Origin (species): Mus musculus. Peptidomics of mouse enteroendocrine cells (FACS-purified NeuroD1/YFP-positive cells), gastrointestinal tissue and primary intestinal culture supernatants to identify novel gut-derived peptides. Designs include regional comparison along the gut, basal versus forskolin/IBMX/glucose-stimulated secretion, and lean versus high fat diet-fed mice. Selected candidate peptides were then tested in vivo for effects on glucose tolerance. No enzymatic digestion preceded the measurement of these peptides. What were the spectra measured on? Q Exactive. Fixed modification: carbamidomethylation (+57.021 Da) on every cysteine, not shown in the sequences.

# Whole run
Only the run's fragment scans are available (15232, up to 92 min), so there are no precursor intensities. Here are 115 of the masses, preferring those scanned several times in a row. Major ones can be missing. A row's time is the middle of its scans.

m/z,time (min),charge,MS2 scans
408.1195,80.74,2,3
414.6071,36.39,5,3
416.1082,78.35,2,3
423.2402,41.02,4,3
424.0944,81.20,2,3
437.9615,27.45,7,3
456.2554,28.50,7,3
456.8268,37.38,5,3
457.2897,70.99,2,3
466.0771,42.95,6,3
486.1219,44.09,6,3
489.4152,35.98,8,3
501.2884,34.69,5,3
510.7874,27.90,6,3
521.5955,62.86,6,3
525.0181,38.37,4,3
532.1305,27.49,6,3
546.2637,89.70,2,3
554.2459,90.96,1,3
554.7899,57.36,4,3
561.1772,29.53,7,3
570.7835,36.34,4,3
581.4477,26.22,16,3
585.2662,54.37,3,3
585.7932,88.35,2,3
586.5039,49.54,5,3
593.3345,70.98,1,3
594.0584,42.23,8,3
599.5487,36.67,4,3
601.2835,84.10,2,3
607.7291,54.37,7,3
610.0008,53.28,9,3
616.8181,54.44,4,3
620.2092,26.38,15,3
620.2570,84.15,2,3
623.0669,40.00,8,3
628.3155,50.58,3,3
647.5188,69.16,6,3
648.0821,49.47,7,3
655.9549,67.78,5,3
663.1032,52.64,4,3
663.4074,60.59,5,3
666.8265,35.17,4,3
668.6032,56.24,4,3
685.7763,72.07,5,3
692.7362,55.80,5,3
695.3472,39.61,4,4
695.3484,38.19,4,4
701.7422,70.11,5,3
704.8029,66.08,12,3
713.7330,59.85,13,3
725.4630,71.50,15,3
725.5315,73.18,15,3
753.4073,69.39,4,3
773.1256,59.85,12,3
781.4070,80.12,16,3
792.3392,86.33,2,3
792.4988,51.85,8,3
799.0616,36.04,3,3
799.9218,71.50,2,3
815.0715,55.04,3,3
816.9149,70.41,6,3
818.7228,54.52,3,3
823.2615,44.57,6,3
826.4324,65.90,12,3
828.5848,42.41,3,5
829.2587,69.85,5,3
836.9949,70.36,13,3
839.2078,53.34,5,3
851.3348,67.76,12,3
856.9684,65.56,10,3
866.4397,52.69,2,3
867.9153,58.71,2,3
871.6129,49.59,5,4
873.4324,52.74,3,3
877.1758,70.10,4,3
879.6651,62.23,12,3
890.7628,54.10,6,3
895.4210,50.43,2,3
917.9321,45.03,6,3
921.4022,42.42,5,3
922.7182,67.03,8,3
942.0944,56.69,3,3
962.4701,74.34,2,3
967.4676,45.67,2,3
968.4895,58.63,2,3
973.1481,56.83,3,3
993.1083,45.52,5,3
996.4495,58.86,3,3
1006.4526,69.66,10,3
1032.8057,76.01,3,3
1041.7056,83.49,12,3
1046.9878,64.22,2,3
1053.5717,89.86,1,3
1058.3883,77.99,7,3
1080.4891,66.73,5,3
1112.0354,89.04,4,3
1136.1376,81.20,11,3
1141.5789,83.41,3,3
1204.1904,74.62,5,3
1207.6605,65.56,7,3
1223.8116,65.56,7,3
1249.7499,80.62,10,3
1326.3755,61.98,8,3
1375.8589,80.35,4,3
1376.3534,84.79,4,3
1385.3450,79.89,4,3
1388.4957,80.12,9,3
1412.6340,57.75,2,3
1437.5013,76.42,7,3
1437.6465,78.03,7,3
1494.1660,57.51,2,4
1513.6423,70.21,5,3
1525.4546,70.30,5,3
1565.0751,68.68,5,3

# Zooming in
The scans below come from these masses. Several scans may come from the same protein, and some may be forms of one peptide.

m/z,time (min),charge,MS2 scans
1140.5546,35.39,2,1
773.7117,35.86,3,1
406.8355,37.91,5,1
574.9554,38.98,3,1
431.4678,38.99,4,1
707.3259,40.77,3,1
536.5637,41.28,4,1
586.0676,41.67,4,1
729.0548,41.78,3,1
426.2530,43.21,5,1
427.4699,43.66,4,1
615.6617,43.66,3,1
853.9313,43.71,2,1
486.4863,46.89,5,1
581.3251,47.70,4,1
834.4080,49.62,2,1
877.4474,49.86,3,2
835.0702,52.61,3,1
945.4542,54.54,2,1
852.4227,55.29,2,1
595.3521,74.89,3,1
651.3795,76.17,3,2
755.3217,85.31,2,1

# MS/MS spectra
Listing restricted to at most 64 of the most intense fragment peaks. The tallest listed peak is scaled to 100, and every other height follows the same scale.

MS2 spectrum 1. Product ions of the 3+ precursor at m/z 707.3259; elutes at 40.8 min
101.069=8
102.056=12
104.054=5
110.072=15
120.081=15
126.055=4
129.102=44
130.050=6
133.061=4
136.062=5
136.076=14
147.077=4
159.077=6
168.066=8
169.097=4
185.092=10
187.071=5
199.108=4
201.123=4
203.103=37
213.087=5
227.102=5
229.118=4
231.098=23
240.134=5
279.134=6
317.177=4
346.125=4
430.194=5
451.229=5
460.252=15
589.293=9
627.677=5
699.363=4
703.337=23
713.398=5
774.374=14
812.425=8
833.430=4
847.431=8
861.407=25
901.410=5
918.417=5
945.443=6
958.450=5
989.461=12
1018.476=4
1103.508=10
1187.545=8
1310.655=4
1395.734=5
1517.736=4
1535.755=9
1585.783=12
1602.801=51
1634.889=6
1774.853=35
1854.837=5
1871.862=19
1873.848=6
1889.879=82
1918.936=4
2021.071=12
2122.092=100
Suggested sequence: TEDGDMRLVNGASANEGRVE - confident, 99%
Source protein: Galectin-3-binding protein (Lgals3bp, Q07797)
Explained peaks: E immonium 102.056 | M immonium 104.054 | y1-H2O 130.050 | int AS 159.077 | int EG 187.071 | a2 203.103 | b2-H2O 213.087 | y2-H2O 229.118 | b2 231.098 | b3 346.125 | y4 460.252 | y5 589.293 | y6 703.337 | y7 774.374 | y8 861.407 | y18 2+ 945.443 | y10 989.461 | y11 1103.508 | y15-NH3 1585.783 | y15 1602.801 | y17 1774.853 | y18-H2O 1871.862 | b18 1873.848 | y18 1889.879

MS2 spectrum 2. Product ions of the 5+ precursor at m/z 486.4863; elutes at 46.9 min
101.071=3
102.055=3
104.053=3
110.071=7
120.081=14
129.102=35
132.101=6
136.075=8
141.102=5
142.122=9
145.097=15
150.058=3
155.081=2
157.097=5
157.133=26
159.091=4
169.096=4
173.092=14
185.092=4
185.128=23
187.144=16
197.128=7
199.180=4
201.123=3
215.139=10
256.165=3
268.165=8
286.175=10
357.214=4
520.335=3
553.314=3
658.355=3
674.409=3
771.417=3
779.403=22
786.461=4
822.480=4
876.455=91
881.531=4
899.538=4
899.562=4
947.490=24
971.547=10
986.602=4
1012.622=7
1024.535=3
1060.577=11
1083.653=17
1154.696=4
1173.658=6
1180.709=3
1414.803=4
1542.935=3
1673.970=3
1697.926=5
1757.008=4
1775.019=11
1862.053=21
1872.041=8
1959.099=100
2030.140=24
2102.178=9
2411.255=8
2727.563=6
Suggested sequence: ITALAPSTMKIKIIAPPERKYS - confident, 99%
Source protein: Actin, cytoplasmic 1 (Actb, P60710) (or a close relative)
Explained peaks: E immonium 102.055 | M immonium 104.053 | Y immonium 136.075 | int AP-CO 141.102 | int TA-CO 145.097 | int TA-H2O 155.081 | int PS-CO 157.097 | int AL-CO 157.133 | int AP 169.096 | int TA 173.092 | int PS 185.092 | int AL 185.128 | a2 187.144 | b2-H2O 197.128 | b2 215.139 | int ALA 256.165 | b3-H2O 268.165 | b3 286.175 | int TALA 357.214 | int PSTMKI 658.355 | int PPERKY 771.417 | y6 779.403 | y7 876.455 | y8 947.490 | y17-NH3 2+ 971.547 | y9 1060.577 | y10 1173.658 | y13 1542.935 | y14 1673.970 | y15-H2O 1757.008 | y15 1775.019 | y16 1862.053 | y17 1959.099 | y18 2030.140

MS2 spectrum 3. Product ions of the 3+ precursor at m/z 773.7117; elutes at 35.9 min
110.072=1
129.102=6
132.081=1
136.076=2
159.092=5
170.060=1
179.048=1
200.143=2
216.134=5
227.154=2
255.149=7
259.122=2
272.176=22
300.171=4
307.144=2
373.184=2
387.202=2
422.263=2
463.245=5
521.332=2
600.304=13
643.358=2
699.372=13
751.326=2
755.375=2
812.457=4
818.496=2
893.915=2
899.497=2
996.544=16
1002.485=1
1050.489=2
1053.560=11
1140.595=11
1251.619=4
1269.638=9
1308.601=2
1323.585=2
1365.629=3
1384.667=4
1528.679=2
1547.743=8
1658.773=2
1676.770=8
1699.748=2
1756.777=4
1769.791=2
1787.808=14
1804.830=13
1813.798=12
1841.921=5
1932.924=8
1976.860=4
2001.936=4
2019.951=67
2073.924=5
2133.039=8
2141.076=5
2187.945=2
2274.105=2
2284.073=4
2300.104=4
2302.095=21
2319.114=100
Suggested sequence: WISKQEYDESGPSIVHRKC - confident, 99%
Source protein: Actin, cytoplasmic 1 (Actb, P60710) (or a close relative)
Explained peaks: H immonium 110.072 | Y immonium 136.076 | W immonium 159.092 | y1 179.048 | int SK 216.134 | a2 272.176 | b2 300.171 | y2 307.144 | b3 387.202 | int HRK 422.263 | y3 463.245 | int VHRK 521.332 | y4 600.304 | b5 643.358 | y5 699.372 | b6-NH3 755.375 | y6 812.457 | y15-H2O 2+ 893.915 | y7 899.497 | y8 996.544 | b8 1050.489 | y9 1053.560 | y10 1140.595 | y11-H2O 1251.619 | y11 1269.638 | b11 1323.585 | y12 1384.667 | y14-H2O 1658.773 | y14 1676.770 | y15-NH3 1787.808 | y15 1804.830 | y16 1932.924 | y17-H2O 2001.936 | y17 2019.951 | y18 2133.039 | b18 2141.076 | parent 2319.114

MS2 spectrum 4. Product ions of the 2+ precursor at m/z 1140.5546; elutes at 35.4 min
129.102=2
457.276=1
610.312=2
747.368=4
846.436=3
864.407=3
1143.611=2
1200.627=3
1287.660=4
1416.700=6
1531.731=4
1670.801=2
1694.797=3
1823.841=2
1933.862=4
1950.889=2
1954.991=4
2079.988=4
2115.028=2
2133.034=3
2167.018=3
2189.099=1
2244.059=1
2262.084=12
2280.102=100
Suggested sequence: ISKQEYDESGPSIVHRKCF - confident, 99%
Source protein: Actin, cytoplasmic 1 (Actb, P60710) (or a close relative)
Explained peaks: b4 457.276 | y4 610.312 | y5 747.368 | y6 846.436 | b7 864.407 | y9 1143.611 | y10 1200.627 | y11 1287.660 | y12 1416.700 | y13 1531.731 | b15 1670.801 | y14 1694.797 | y15 1823.841 | b17 1954.991 | y17 2079.988 | b18 2115.028 | y18 2167.018 | parent 2280.102

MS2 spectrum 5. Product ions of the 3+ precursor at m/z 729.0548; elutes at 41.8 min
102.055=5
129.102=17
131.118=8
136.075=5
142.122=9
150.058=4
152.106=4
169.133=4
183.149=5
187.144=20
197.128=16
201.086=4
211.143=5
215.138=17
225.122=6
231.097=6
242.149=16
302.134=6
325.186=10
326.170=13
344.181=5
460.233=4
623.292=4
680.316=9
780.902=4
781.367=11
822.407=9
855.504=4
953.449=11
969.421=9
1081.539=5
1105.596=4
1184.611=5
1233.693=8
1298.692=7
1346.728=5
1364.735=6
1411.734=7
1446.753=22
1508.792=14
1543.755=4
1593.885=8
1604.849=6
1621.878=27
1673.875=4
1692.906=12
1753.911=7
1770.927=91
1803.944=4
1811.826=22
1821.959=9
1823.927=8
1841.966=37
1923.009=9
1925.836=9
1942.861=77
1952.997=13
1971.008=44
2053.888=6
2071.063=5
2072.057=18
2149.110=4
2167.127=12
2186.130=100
Suggested sequence: LTEAPLNPKANREKMTQIM - confident, 99%
Source protein: Actin, cytoplasmic 1 (Actb, P60710) (or a close relative)
Explained peaks: E immonium 102.055 | y1 150.058 | a2 187.144 | b2-H2O 197.128 | b2 215.138 | int TEA 302.134 | int PLN 325.186 | b3-H2O 326.170 | b3 344.181 | y5 623.292 | y13 2+ 780.902 | y12 1446.753 | y13-NH3 1543.755 | y14 1673.875 | y15-NH3 1753.911 | y15 1770.927 | y16 1841.966 | b17 1923.009 | y17-H2O 1952.997 | y17 1971.008 | y18 2072.057

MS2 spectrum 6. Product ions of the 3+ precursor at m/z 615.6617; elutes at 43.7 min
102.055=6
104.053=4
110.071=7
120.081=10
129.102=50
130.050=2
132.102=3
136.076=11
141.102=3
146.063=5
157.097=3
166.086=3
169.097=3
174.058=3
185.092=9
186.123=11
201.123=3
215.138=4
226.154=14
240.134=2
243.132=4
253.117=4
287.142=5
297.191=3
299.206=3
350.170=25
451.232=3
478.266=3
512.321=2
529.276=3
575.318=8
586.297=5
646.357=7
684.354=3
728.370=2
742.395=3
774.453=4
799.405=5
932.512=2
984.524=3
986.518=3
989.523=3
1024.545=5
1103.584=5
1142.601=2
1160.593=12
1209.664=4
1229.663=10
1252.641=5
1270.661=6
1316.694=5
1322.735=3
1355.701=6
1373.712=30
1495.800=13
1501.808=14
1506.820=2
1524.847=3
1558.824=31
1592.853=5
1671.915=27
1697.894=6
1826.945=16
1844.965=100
Suggested sequence: (ac)-MLGKGGVGGGGGTKAPKPSF - confident, 99%
Source protein: Myotubularin-related protein 12 (Mtmr12, Q80TA6)
Explained peaks: M immonium 104.053 | F immonium 120.081 | int GV-CO 129.102 | int AP-CO 141.102 | a1 146.063 | int GV 157.097 | y1 166.086 | int AP 169.097 | b1 174.058 | int PS 185.092 | int GK 186.123 | int PK 226.154 | y2 253.117 | b2 287.142 | int KAP 297.191 | int LGK 299.206 | y3 350.170 | y4 478.266 | b5 529.276 | y5 575.318 | b6 586.297 | y6 646.357 | b16 2+ 684.354 | b8 742.395 | y7 774.453 | b9 799.405 | y9 932.512 | y10 989.523 | y12 1103.584 | y13-H2O 1142.601 | y13 1160.593 | b15-H2O 1252.641 | b15 1270.661 | y15 1316.694 | y16-H2O 1355.701 | y16 1373.712 | b17 1495.800 | y17 1501.808 | y18 1558.824 | b18 1592.853 | y19 1671.915 | parent 1844.965

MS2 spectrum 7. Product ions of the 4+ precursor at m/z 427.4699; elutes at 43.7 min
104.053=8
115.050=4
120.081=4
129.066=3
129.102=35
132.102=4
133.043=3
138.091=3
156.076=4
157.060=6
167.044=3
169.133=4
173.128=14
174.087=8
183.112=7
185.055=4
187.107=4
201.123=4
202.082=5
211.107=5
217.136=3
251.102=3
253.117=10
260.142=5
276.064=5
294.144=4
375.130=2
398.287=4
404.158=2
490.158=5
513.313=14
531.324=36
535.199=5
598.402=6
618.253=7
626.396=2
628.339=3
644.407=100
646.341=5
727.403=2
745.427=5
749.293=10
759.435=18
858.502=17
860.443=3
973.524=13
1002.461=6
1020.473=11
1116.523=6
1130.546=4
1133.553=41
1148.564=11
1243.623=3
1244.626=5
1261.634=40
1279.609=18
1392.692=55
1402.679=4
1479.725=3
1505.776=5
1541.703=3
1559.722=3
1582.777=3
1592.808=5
Suggested sequence: NSIMKCDVDIRKDL - confident, 99%
Source protein: Actin, cytoplasmic 1 (Actb, P60710) (or a close relative)
Explained peaks: M immonium 104.053 | y1 132.102 | C(cam) immonium 133.043 | int SI-CO 173.128 | a2 174.087 | int SI-H2O 183.112 | b2-NH3 185.055 | int SI 201.123 | b2 202.082 | int MK 260.142 | int CD 276.064 | int CDV 375.130 | int IRK 398.287 | int KCD 404.158 | int CDVD 490.158 | y4-H2O 513.313 | y4 531.324 | int MKCD 535.199 | y5-H2O 626.396 | y5 644.407 | y6 759.435 | y7 858.502 | y8 973.524 | y9-NH3 1116.523 | y9 1133.553 | y10-NH3 1244.626 | y11 1392.692 | y12 1505.776 | y13 1592.808

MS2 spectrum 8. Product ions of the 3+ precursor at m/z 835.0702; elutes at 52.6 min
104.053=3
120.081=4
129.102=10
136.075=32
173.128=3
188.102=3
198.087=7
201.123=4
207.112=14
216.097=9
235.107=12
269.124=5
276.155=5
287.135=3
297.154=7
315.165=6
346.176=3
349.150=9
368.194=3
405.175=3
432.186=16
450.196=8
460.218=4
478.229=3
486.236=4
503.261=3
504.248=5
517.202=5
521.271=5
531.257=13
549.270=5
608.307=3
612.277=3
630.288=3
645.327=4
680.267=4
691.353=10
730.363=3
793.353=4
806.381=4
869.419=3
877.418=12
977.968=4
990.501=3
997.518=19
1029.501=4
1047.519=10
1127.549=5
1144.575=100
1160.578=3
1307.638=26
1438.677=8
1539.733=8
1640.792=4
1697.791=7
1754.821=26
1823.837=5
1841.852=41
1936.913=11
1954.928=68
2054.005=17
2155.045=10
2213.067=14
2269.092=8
Suggested sequence: YANTVLSGGTTMYPGIADRMQKE - confident, 99%
Source protein: Actin, cytoplasmic 1 (Actb, P60710) (or a close relative)
Explained peaks: M immonium 104.053 | Y immonium 136.075 | int TV-CO 173.128 | int NT-CO 188.102 | int NT-H2O 198.087 | int TV 201.123 | a2 207.112 | int NT 216.097 | b2 235.107 | int ANT-H2O 269.124 | y2 276.155 | int ANT 287.135 | int NTV-H2O 297.154 | int NTV 315.165 | b3 349.150 | b4-H2O 432.186 | b4 450.196 | a5 521.271 | b5-H2O 531.257 | b5 549.270 | b6-NH3 645.327 | y5 691.353 | y6 806.381 | y7 877.418 | y18 2+ 977.968 | y8 990.501 | y9 1047.519 | y10-NH3 1127.549 | y10 1144.575 | y11 1307.638 | y12 1438.677 | y13 1539.733 | y16 1754.821 | y17-H2O 1823.837 | y17 1841.852 | y18-H2O 1936.913 | y18 1954.928 | y19 2054.005 | y20 2155.045 | y21 2269.092

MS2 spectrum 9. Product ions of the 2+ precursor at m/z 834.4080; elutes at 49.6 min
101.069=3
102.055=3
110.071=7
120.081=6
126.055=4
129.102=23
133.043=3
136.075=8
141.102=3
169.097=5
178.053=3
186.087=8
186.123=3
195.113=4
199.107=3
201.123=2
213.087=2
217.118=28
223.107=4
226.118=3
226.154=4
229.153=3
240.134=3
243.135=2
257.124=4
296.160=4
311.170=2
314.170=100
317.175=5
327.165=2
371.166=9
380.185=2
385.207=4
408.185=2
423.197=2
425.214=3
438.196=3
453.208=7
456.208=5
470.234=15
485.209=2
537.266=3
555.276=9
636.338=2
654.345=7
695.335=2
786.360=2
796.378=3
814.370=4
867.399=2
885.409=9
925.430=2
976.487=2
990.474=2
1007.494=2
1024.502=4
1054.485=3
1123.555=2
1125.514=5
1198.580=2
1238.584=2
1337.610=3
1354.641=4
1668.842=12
Suggested sequence: NAANVPAGTEVVCAPPT - confident, 99%
Source protein: Triosephosphate isomerase (Tpi1, P17751)
Explained peaks: y1-H2O 102.055 | C(cam) immonium 133.043 | int PA-CO 141.102 | int PA 169.097 | b2 186.087 | int PP 195.113 | y2-H2O 199.107 | y2 217.118 | int PAG 226.118 | b3 257.124 | y3-H2O 296.160 | int NVP 311.170 | y3 314.170 | int PAGT 327.165 | b4 371.166 | y4 385.207 | b5-NH3 453.208 | int PAGTE 456.208 | b5 470.234 | int PAGTEV 555.276 | b10 925.430 | b11 1024.502 | y12 1198.580 | b14-NH3 1337.610 | b14 1354.641

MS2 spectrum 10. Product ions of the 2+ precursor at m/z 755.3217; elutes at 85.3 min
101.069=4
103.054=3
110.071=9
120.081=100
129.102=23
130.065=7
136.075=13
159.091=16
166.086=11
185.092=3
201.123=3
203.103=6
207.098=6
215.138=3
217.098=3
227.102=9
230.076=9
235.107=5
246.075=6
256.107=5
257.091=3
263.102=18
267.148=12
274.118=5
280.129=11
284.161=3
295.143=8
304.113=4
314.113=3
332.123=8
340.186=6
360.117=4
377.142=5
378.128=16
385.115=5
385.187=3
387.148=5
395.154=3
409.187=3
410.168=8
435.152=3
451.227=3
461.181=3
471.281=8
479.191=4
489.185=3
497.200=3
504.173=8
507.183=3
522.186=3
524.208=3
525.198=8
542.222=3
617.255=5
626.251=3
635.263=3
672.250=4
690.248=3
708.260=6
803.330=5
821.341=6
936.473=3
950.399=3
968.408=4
Suggested sequence: WSMTSDIFFDNF - confident, 99%
Source protein: Calnexin (Canx, P35564)
Explained peaks: F immonium 120.081 | W immonium 159.091 | y1 166.086 | int DN 230.076 | b2-H2O 256.107 | y2-NH3 263.102 | int FF-CO 267.148 | b2 274.118 | y2 280.129 | int FF 295.143 | int TSD 304.113 | y3-H2O 377.142 | y3-NH3 378.128 | b3-H2O 387.148 | y3 395.154 | int FFD 410.168 | int MTSD 435.152 | y4-H2O 524.208 | y4-NH3 525.198 | y4 542.222 | b6-H2O 690.248 | b6 708.260 | b7-H2O 803.330 | b7 821.341 | b8-H2O 950.399 | b8 968.408

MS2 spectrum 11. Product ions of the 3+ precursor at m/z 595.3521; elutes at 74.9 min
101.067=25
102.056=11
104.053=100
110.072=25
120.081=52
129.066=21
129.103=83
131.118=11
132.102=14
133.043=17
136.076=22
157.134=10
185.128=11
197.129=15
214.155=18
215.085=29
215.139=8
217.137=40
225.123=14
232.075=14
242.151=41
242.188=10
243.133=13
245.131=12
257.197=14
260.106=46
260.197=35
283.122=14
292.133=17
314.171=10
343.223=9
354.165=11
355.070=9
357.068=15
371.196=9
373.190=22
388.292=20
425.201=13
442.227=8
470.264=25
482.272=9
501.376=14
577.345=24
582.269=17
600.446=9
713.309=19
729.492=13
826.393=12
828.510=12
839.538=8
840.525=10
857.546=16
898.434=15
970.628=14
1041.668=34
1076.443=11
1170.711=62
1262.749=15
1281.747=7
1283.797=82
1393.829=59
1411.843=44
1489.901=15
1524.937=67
Suggested sequence: GAMLQIEALQEVLKKL - confident, 99%
Source protein: Cocaine- and amphetamine-regulated transcript protein (Cartpt, P56388)
Explained peaks: E immonium 102.056 | M immonium 104.053 | b2 129.066 | y1 132.102 | int AL-CO 157.134 | int AL 185.128 | int LQ-CO 214.155 | int IE-CO 215.139 | int ML-CO 217.137 | int IE-H2O 225.123 | int LQ 242.151 | y2-H2O 242.188 | int IE 243.133 | int ML 245.131 | int KK 257.197 | b3 260.106 | y2 260.197 | int IEA 314.171 | b4 373.190 | y3 388.292 | int QIEA 442.227 | int LQEV 470.264 | y4 501.376 | y10-NH3 2+ 577.345 | y5 600.446 | y6 729.492 | y7-H2O 839.538 | y7-NH3 840.525 | y7 857.546 | y8 970.628 | y9 1041.668 | y10 1170.711 | y11 1283.797 | y12 1411.843 | y13 1524.937

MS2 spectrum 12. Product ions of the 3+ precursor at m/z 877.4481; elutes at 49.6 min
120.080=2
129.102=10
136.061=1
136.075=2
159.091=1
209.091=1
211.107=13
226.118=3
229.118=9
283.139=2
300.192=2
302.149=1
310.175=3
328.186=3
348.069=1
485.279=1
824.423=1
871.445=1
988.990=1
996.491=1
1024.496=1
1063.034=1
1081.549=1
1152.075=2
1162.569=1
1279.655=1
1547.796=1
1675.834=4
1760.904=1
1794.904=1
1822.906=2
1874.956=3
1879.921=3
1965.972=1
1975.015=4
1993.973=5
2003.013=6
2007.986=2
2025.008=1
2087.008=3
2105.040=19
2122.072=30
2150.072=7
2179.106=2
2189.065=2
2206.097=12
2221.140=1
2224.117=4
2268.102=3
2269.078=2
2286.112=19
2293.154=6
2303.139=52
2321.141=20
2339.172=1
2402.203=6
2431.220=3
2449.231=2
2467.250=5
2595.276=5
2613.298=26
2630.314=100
Suggested sequence: (ac)-SVVPPNRSQTGWPRGVNQFGNKY - probable, 90%
Source protein: Cleavage and polyadenylation specificity factor subunit 5 (Nudt21, Q9CQF3)
Explained peaks: F immonium 120.080 | Y immonium 136.075 | W immonium 159.091 | b2-H2O 211.107 | b2 229.118 | a3 300.192 | y2 310.175 | b3 328.186 | parent-H2O 3+ 871.445 | y17-H2O 2+ 988.990 | y20 2+ 1152.075 | y11 1279.655 | b16 1760.904 | b17 1874.956 | a18 1975.015 | b18 2003.013 | b19 2150.072 | y19 2206.097 | y20-NH3 2286.112 | a21 2293.154 | y20 2303.139 | b21 2321.141 | y21 2402.203 | b22-H2O 2431.220 | b22 2449.231 | parent 2630.314

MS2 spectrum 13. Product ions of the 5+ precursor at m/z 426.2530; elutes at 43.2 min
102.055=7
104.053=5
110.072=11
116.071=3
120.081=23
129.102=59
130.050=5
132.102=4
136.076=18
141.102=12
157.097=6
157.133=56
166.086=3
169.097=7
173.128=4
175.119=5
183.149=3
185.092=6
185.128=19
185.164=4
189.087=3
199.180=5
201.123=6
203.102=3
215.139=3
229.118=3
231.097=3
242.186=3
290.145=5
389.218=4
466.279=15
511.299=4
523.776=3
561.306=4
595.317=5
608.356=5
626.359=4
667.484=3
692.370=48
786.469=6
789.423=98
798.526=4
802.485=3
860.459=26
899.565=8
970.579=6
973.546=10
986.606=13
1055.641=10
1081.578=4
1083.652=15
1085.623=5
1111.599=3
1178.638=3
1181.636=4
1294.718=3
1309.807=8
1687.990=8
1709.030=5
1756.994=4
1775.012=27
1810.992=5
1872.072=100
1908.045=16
Suggested sequence: ALAPSTMKIKIIAPPERKY - confident, 99%
Source protein: Actin, cytoplasmic 1 (Actb, P60710) (or a close relative)
Explained peaks: E immonium 102.055 | M immonium 104.053 | Y immonium 136.076 | int AP-CO 141.102 | int PS-CO 157.097 | a2 157.133 | int AP 169.097 | int PS 185.092 | b2 185.128 | int ST 189.087 | int KI 242.186 | y3 466.279 | int PERK 511.299 | y4 595.317 | y5 692.370 | y6 789.423 | y7 860.459 | y8 973.546 | y11-H2O 1309.807 | y14 1687.990 | y15-H2O 1756.994 | y15 1775.012 | y16 1872.072

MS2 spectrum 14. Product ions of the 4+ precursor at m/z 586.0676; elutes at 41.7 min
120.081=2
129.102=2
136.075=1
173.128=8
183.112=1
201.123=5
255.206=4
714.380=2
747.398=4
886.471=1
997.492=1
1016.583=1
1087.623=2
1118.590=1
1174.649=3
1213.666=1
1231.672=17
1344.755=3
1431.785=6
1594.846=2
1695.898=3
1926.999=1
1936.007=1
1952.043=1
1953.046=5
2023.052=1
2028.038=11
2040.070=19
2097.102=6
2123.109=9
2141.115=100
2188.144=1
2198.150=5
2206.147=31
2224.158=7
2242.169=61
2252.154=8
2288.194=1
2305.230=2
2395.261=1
Suggested sequence: VTTSTRTYSLGSALRPSTSRSL - confident, 99%
Source protein: Vimentin (Vim, P20152)
Explained peaks: Y immonium 136.075 | a2 173.128 | b2-H2O 183.112 | b2 201.123 | y20 3+ 714.380 | b7 747.398 | y8-NH3 886.471 | b9 997.492 | y9 1016.583 | y10 1087.623 | y11 1174.649 | y12-H2O 1213.666 | y12 1231.672 | y13 1344.755 | y14 1431.785 | b15 1594.846 | y16 1695.898 | y18-NH3 1936.007 | y18 1953.046 | y19-NH3 2023.052 | y19 2040.070 | b20 2123.109 | y20 2141.115 | y21-H2O 2224.158 | y21 2242.169

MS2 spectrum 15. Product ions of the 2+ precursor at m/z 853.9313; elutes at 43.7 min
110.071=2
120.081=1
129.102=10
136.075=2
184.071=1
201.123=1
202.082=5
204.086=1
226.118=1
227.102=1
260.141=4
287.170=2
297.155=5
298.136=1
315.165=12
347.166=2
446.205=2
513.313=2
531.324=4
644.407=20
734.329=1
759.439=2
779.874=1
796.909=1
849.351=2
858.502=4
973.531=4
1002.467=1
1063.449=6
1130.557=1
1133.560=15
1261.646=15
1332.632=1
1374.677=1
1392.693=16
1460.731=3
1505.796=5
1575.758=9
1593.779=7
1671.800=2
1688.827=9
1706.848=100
The same neutral mass as scan 7, in a different charge state and at about the same time. Shared peaks include that scan's b2, y4, y5, y6, y7, y8, y9 and y11.
Suggested sequence: NSIMKCDVDIRKDL - confident, 99%
Source protein: Actin, cytoplasmic 1 (Actb, P60710) (or a close relative)
Explained peaks: b2-H2O 184.071 | int SI 201.123 | b2 202.082 | int MK 260.141 | a3 287.170 | b3-H2O 297.155 | b3-NH3 298.136 | b3 315.165 | b4 446.205 | y4-H2O 513.313 | y4 531.324 | y5 644.407 | b6 734.329 | y6 759.439 | b13-NH3 2+ 779.874 | y13 2+ 796.909 | b7 849.351 | y7 858.502 | y8 973.531 | b9 1063.449 | y9 1133.560 | y10 1261.646 | b11 1332.632 | y11-H2O 1374.677 | y11 1392.693 | b12 1460.731 | b13 1575.758 | parent 1706.848

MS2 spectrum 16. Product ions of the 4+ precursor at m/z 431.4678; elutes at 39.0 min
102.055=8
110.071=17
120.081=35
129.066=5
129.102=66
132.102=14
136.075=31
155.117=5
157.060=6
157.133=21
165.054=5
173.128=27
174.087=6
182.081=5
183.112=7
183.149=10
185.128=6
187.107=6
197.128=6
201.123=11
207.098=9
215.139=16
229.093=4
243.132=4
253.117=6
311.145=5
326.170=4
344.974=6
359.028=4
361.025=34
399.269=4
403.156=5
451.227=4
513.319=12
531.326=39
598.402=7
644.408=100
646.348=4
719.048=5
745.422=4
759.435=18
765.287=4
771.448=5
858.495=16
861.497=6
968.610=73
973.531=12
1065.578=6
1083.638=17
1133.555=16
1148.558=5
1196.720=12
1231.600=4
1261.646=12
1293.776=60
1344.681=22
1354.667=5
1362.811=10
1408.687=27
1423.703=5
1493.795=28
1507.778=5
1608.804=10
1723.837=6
Compared with scan 7, the neutral mass is about 15.99 Da heavier. The peaks in common include scan 7's y1, y4, y5, y6, y7, y8 and y9. Moved by the same mass: scan 7's y11 to 1408.687, y13 to 1608.804.
Suggested sequence: NSIM(ox)KCDVDIRKDL - confident, 99%
Source protein: Actin, cytoplasmic 1 (Actb, P60710) (or a close relative)
Explained peaks: y1 132.102 | a2 174.087 | y4-H2O 513.319 | y4 531.326 | y5 644.408 | y6 759.435 | y7 858.495 | y8 973.531 | y9 1133.555 | y10 1261.646 | y11 1408.687 | y13 1608.804

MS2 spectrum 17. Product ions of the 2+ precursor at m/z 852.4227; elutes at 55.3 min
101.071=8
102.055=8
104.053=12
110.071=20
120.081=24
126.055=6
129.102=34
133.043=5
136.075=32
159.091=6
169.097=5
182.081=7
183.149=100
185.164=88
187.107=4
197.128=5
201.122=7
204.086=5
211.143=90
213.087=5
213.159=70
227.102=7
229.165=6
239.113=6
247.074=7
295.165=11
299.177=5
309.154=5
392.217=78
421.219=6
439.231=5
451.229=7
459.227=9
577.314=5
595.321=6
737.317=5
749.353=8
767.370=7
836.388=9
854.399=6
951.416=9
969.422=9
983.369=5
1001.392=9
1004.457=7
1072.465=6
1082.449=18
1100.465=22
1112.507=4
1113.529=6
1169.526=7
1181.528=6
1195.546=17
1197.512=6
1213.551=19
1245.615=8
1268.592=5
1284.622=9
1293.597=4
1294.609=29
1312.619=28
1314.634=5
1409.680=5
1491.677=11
Suggested sequence: IVMDSGDGVTHTVPIY - probable, 90%
Source protein: Actin, cytoplasmic 1 (Actb, P60710) (or a close relative)
Explained peaks: M immonium 104.053 | H immonium 110.071 | Y immonium 136.075 | y1 182.081 | int PI-CO 183.149 | a2 185.164 | int VP 197.128 | int VT 201.122 | int PI 211.143 | b2 213.159 | int TH 239.113 | int MD 247.074 | y2 295.165 | y3 392.217 | int VTHT 439.231 | b4 459.227 | b11 1112.507 | b12-H2O 1195.546 | b12 1213.551 | y12 1245.615 | a13 1284.622 | b13-H2O 1294.609 | b13 1312.619 | b14 1409.680 | y14 1491.677

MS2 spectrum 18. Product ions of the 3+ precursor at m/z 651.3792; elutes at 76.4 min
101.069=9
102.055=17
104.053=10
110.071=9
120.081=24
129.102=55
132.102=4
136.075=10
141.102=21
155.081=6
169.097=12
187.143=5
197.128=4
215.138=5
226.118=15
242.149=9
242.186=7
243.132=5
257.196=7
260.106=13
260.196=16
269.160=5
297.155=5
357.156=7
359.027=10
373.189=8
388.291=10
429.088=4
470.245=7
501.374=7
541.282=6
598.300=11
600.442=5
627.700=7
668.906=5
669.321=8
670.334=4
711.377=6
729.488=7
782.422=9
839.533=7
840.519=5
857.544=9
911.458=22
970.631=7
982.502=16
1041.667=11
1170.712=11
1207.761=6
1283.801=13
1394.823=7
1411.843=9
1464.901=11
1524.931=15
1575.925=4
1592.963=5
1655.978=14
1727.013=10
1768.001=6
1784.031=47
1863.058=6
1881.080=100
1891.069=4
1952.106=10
Relative to scan 11, this peptide measures about 168.08 Da heavier. Shared peaks include scan 11's y6, y7, y8, y9, y10, y11, y12 and y13. Shifted by that mass: that scan's b2 to 297.155 (b4 here), b4 to 541.282 (b6 here).
Suggested sequence: APGAMLQIEALQEVLKKL - confident, 99%
Source protein: Cocaine- and amphetamine-regulated transcript protein (Cartpt, P56388)
Explained peaks: E immonium 102.055 | M immonium 104.053 | y1 132.102 | a2 141.102 | int PG 155.081 | b2 169.097 | int IE-CO 215.138 | b3 226.118 | int LQ 242.149 | y2-H2O 242.186 | int IE 243.132 | int KK 257.196 | int GAM 260.106 | y2 260.196 | a4 269.160 | b4 297.155 | int PGAM 357.156 | int MLQ 373.189 | y3 388.291 | int PGAML 470.245 | y4 501.374 | b6 541.282 | int PGAMLQ 598.300 | y5 600.442 | y17 3+ 627.700 | y6 729.488 | b8 782.422 | y7-H2O 839.533 | y7-NH3 840.519 | y7 857.544 | b9 911.458 | y8 970.631 | b10 982.502 | y9 1041.667 | y10 1170.712 | y11 1283.801 | y12-NH3 1394.823 | y12 1411.843 | y13 1524.931 | y14 1655.978 | y15 1727.013 | y16 1784.031 | y17-H2O 1863.058 | y17 1881.080

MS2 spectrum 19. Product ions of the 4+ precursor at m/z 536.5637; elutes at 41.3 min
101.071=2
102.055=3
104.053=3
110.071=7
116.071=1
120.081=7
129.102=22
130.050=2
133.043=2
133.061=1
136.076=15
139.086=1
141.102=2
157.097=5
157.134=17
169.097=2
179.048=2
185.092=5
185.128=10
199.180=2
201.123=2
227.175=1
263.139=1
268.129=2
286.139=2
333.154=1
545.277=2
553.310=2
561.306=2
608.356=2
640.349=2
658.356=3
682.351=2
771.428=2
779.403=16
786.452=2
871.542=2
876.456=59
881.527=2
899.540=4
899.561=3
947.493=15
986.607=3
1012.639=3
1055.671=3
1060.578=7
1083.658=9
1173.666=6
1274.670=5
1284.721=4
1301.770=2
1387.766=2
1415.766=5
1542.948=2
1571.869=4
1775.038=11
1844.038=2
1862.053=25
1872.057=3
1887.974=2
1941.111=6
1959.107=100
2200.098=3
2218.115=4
Compared with scan 2, the neutral mass is about 285.17 Da lighter. The peaks in common include that scan's y7, y8, y9, y10, y13, y15, y16 and y17.
Suggested sequence: LAPSTMKIKIIAPPERKYS - confident, 99%
Source protein: Actin, cytoplasmic 1 (Actb, P60710) (or a close relative)
Explained peaks: E immonium 102.055 | M immonium 104.053 | Y immonium 136.076 | int AP-CO 141.102 | int PS-CO 157.097 | a2 157.134 | int AP 169.097 | int PS 185.092 | b2 185.128 | int II-CO 199.180 | int II 227.175 | int PST-H2O 268.129 | int PST 286.139 | int PSTMK 545.277 | y4 553.310 | int PSTMKI 658.356 | y5 682.351 | y6 779.403 | y7 876.456 | y8 947.493 | y9 1060.578 | b10 1083.658 | y10 1173.666 | y11-NH3 1284.721 | y13 1542.948 | y15 1775.038 | y16-H2O 1844.038 | y16 1862.053 | y17-H2O 1941.111 | y17 1959.107

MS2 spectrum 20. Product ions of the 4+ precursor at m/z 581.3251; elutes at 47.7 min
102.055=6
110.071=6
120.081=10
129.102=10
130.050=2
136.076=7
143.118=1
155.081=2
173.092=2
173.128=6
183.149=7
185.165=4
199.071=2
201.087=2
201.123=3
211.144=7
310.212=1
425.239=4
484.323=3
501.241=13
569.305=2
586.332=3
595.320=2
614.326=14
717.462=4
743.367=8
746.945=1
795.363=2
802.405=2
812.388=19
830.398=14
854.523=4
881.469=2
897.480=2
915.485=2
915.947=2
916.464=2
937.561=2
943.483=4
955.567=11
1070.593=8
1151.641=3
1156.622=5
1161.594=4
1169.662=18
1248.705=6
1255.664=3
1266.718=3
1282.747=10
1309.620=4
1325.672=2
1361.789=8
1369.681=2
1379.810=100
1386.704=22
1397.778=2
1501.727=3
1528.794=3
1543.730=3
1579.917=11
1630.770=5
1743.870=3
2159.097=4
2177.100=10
Suggested sequence: RETNLESLPLVDTHSKRTLL - confident, 99%
Source protein: Vimentin (Vim, P20152)
Explained peaks: E immonium 102.055 | H immonium 110.071 | int SL-CO 173.128 | int LP-CO 183.149 | int SL 201.123 | int LP 211.144 | int PLV 310.212 | int PLVD 425.239 | y4-H2O 484.323 | b4 501.241 | a5 586.332 | b5 614.326 | y6 717.462 | b6 743.367 | y13 2+ 746.945 | a7 802.405 | b7-H2O 812.388 | b7 830.398 | y7 854.523 | a8 915.485 | y8-H2O 937.561 | b8 943.483 | y8 955.567 | y9 1070.593 | y10 1169.662 | y11 1282.747 | y12-H2O 1361.789 | y12 1379.810 | y14 1579.917

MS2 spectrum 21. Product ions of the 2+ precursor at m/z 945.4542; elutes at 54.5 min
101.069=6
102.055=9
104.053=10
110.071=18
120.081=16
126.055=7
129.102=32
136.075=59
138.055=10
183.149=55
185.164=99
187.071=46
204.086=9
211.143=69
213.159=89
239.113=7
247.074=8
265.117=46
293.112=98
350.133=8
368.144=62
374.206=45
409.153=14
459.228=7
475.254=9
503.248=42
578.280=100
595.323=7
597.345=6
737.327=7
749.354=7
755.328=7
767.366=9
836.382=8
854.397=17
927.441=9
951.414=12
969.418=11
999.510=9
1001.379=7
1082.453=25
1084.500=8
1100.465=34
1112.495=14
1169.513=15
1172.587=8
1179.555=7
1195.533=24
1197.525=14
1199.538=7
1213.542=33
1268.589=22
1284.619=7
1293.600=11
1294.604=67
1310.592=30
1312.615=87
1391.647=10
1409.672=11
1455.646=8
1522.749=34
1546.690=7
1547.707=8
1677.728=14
Against scan 17, the neutral mass is about 186.06 Da heavier. Shared peaks include that scan's b2, b4, b11, b12, b13 and b14. Shifted by that mass: scan 17's y1 to 368.144 (y3 here), y3 to 578.280 (y5 here), y14 to 1677.728 (y16 here).
Suggested sequence: IVMDSGDGVTHTVPIYEG - confident, 99%
Source protein: Actin, cytoplasmic 1 (Actb, P60710) (or a close relative)
Explained peaks: E immonium 102.055 | M immonium 104.053 | H immonium 110.071 | Y immonium 136.075 | int PI-CO 183.149 | a2 185.164 | y2-H2O 187.071 | int PI 211.143 | b2 213.159 | int TH 239.113 | int MD 247.074 | int YE-CO 265.117 | int YE 293.112 | y3-H2O 350.133 | y3 368.144 | int PIY 374.206 | b4 459.228 | int PIYE 503.248 | y5 578.280 | a11 1084.500 | b11 1112.495 | y11 1172.587 | b12-H2O 1195.533 | b12 1213.542 | a13 1284.619 | b13-H2O 1294.604 | b13 1312.615 | b14-H2O 1391.647 | b14 1409.672 | b15 1522.749 | y15 1546.690 | y16 1677.728

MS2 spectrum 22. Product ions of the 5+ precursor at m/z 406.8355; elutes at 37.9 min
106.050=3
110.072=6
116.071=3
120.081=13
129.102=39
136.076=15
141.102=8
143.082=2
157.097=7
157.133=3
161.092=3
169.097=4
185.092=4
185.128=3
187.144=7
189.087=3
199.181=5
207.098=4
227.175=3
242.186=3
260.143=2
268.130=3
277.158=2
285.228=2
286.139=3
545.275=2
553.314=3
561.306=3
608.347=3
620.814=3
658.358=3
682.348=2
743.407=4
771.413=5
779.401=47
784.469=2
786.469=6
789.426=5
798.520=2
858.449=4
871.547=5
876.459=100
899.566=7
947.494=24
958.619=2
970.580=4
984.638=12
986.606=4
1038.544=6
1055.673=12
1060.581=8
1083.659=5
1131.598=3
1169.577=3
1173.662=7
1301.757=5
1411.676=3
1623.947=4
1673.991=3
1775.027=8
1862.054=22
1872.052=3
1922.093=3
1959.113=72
Against scan 19, the neutral mass is about 113.08 Da lighter. Recurring here: scan 19's y6, y7, y8, y9, y10, y15, y16 and y17. Shifted by that mass: that scan's b10 to 970.580 (b9 here).
Suggested sequence: APSTMKIKIIAPPERKYS - confident, 99%
Source protein: Actin, cytoplasmic 1 (Actb, P60710) (or a close relative)
Explained peaks: y1 106.050 | Y immonium 136.076 | a2 141.102 | int PS-CO 157.097 | int IA-CO 157.133 | int ST-CO 161.092 | b2 169.097 | int PS 185.092 | int IA 185.128 | int ST 189.087 | int II-CO 199.181 | int II 227.175 | int KI 242.186 | int MK 260.143 | int PST-H2O 268.130 | y4 2+ 277.158 | int PST 286.139 | int PSTMK 545.275 | y4 553.314 | int PPERK 608.347 | int PSTMKI 658.358 | y5 682.348 | int PPERKY 771.413 | y6 779.401 | y7-H2O 858.449 | y7 876.459 | y8 947.494 | b9 970.580 | y9 1060.581 | b10 1083.659 | y10 1173.662 | y11 1301.757 | y14 1673.991 | y15 1775.027 | y16 1862.054 | y17 1959.113

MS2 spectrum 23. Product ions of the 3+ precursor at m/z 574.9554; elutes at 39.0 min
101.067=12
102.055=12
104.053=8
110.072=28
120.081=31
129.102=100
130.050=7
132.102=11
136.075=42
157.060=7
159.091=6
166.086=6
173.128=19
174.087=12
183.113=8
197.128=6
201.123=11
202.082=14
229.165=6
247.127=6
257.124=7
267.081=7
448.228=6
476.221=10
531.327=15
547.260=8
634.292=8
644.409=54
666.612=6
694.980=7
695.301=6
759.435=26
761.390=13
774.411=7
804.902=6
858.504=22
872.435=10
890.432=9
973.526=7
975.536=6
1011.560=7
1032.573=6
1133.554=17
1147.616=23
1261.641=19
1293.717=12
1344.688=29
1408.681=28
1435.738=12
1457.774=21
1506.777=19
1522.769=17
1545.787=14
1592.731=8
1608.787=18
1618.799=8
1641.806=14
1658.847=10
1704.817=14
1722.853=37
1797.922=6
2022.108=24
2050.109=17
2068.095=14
The same neutral mass as scan 16, in a different charge state and at about the same time. Recurring here: that scan's y5, y6, y7, y8, y9, y10, y11 and y13.
Suggested sequence: NSIM(ox)KCDVDIRKDL - confident, 99%
Source protein: Actin, cytoplasmic 1 (Actb, P60710) (or a close relative)
Explained peaks: M immonium 104.053 | y1 132.102 | a2 174.087 | b2 202.082 | y2 247.127 | y4 531.327 | y5 644.409 | y6 759.435 | y12 2+ 761.390 | y13 2+ 804.902 | y7 858.504 | y8 973.526 | y9 1133.554 | y10 1261.641 | y11-CH4SO 1344.688 | y11 1408.681 | y12-CH4SO 1457.774 | y13 1608.787 | parent 1722.853

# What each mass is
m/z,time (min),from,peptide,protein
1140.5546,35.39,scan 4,ISKQEYDESGPSIVHRKCF,Actb (or a close relative)
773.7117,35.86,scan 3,WISKQEYDESGPSIVHRKC,Actb (or a close relative)
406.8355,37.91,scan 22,APSTMKIKIIAPPERKYS,Actb (or a close relative)
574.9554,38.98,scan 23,NSIM(ox)KCDVDIRKDL,Actb (or a close relative)
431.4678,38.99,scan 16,NSIM(ox)KCDVDIRKDL,Actb (or a close relative)
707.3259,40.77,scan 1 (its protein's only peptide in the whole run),TEDGDMRLVNGASANEGRVE,Lgals3bp (rests on one peptide)
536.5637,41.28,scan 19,LAPSTMKIKIIAPPERKYS,Actb (or a close relative)
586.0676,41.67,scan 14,VTTSTRTYSLGSALRPSTSRSL,Vim
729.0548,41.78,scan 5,LTEAPLNPKANREKMTQIM,Actb (or a close relative)
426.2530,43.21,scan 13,ALAPSTMKIKIIAPPERKY,Actb (or a close relative)
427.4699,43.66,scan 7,NSIMKCDVDIRKDL,Actb (or a close relative)
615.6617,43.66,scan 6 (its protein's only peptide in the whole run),(ac)-MLGKGGVGGGGGTKAPKPSF,Mtmr12 (rests on one peptide)
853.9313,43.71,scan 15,NSIMKCDVDIRKDL,Actb (or a close relative)
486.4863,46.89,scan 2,ITALAPSTMKIKIIAPPERKYS,Actb (or a close relative)
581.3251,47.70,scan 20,RETNLESLPLVDTHSKRTLL,Vim
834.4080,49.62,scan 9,NAANVPAGTEVVCAPPT,Tpi1
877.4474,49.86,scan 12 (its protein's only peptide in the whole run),(ac)-SVVPPNRSQTGWPRGVNQFGNKY,Nudt21 (rests on one peptide)
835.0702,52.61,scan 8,YANTVLSGGTTMYPGIADRMQKE,Actb (or a close relative)
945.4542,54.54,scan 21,IVMDSGDGVTHTVPIYEG,Actb (or a close relative)
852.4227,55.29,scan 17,IVMDSGDGVTHTVPIY,Actb (or a close relative)
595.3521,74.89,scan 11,GAMLQIEALQEVLKKL,Cartpt
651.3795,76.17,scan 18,APGAMLQIEALQEVLKKL,Cartpt
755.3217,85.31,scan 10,WSMTSDIFFDNF,Canx

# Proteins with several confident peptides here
- Scans 2, 3, 4, 5, 7, 8, 13, 15, 16, 17, 19, 21, 22 and 23: 11 peptides of Actin, cytoplasmic 1 (Actb, P60710). These scans cover residues 105-123, 151-168, 280-338 and 356-375 of its 375 residues. Each could also come from a close relative.
- Scans 11 and 18: 2 peptides of Cocaine- and amphetamine-regulated transcript protein (Cartpt, P56388). These scans cover residues 60-77 of its 129 residues.
- Scans 14 and 20: 2 peptides of Vimentin (Vim, P20152). These scans cover residues 31-52 and 424-443 of its 466 residues.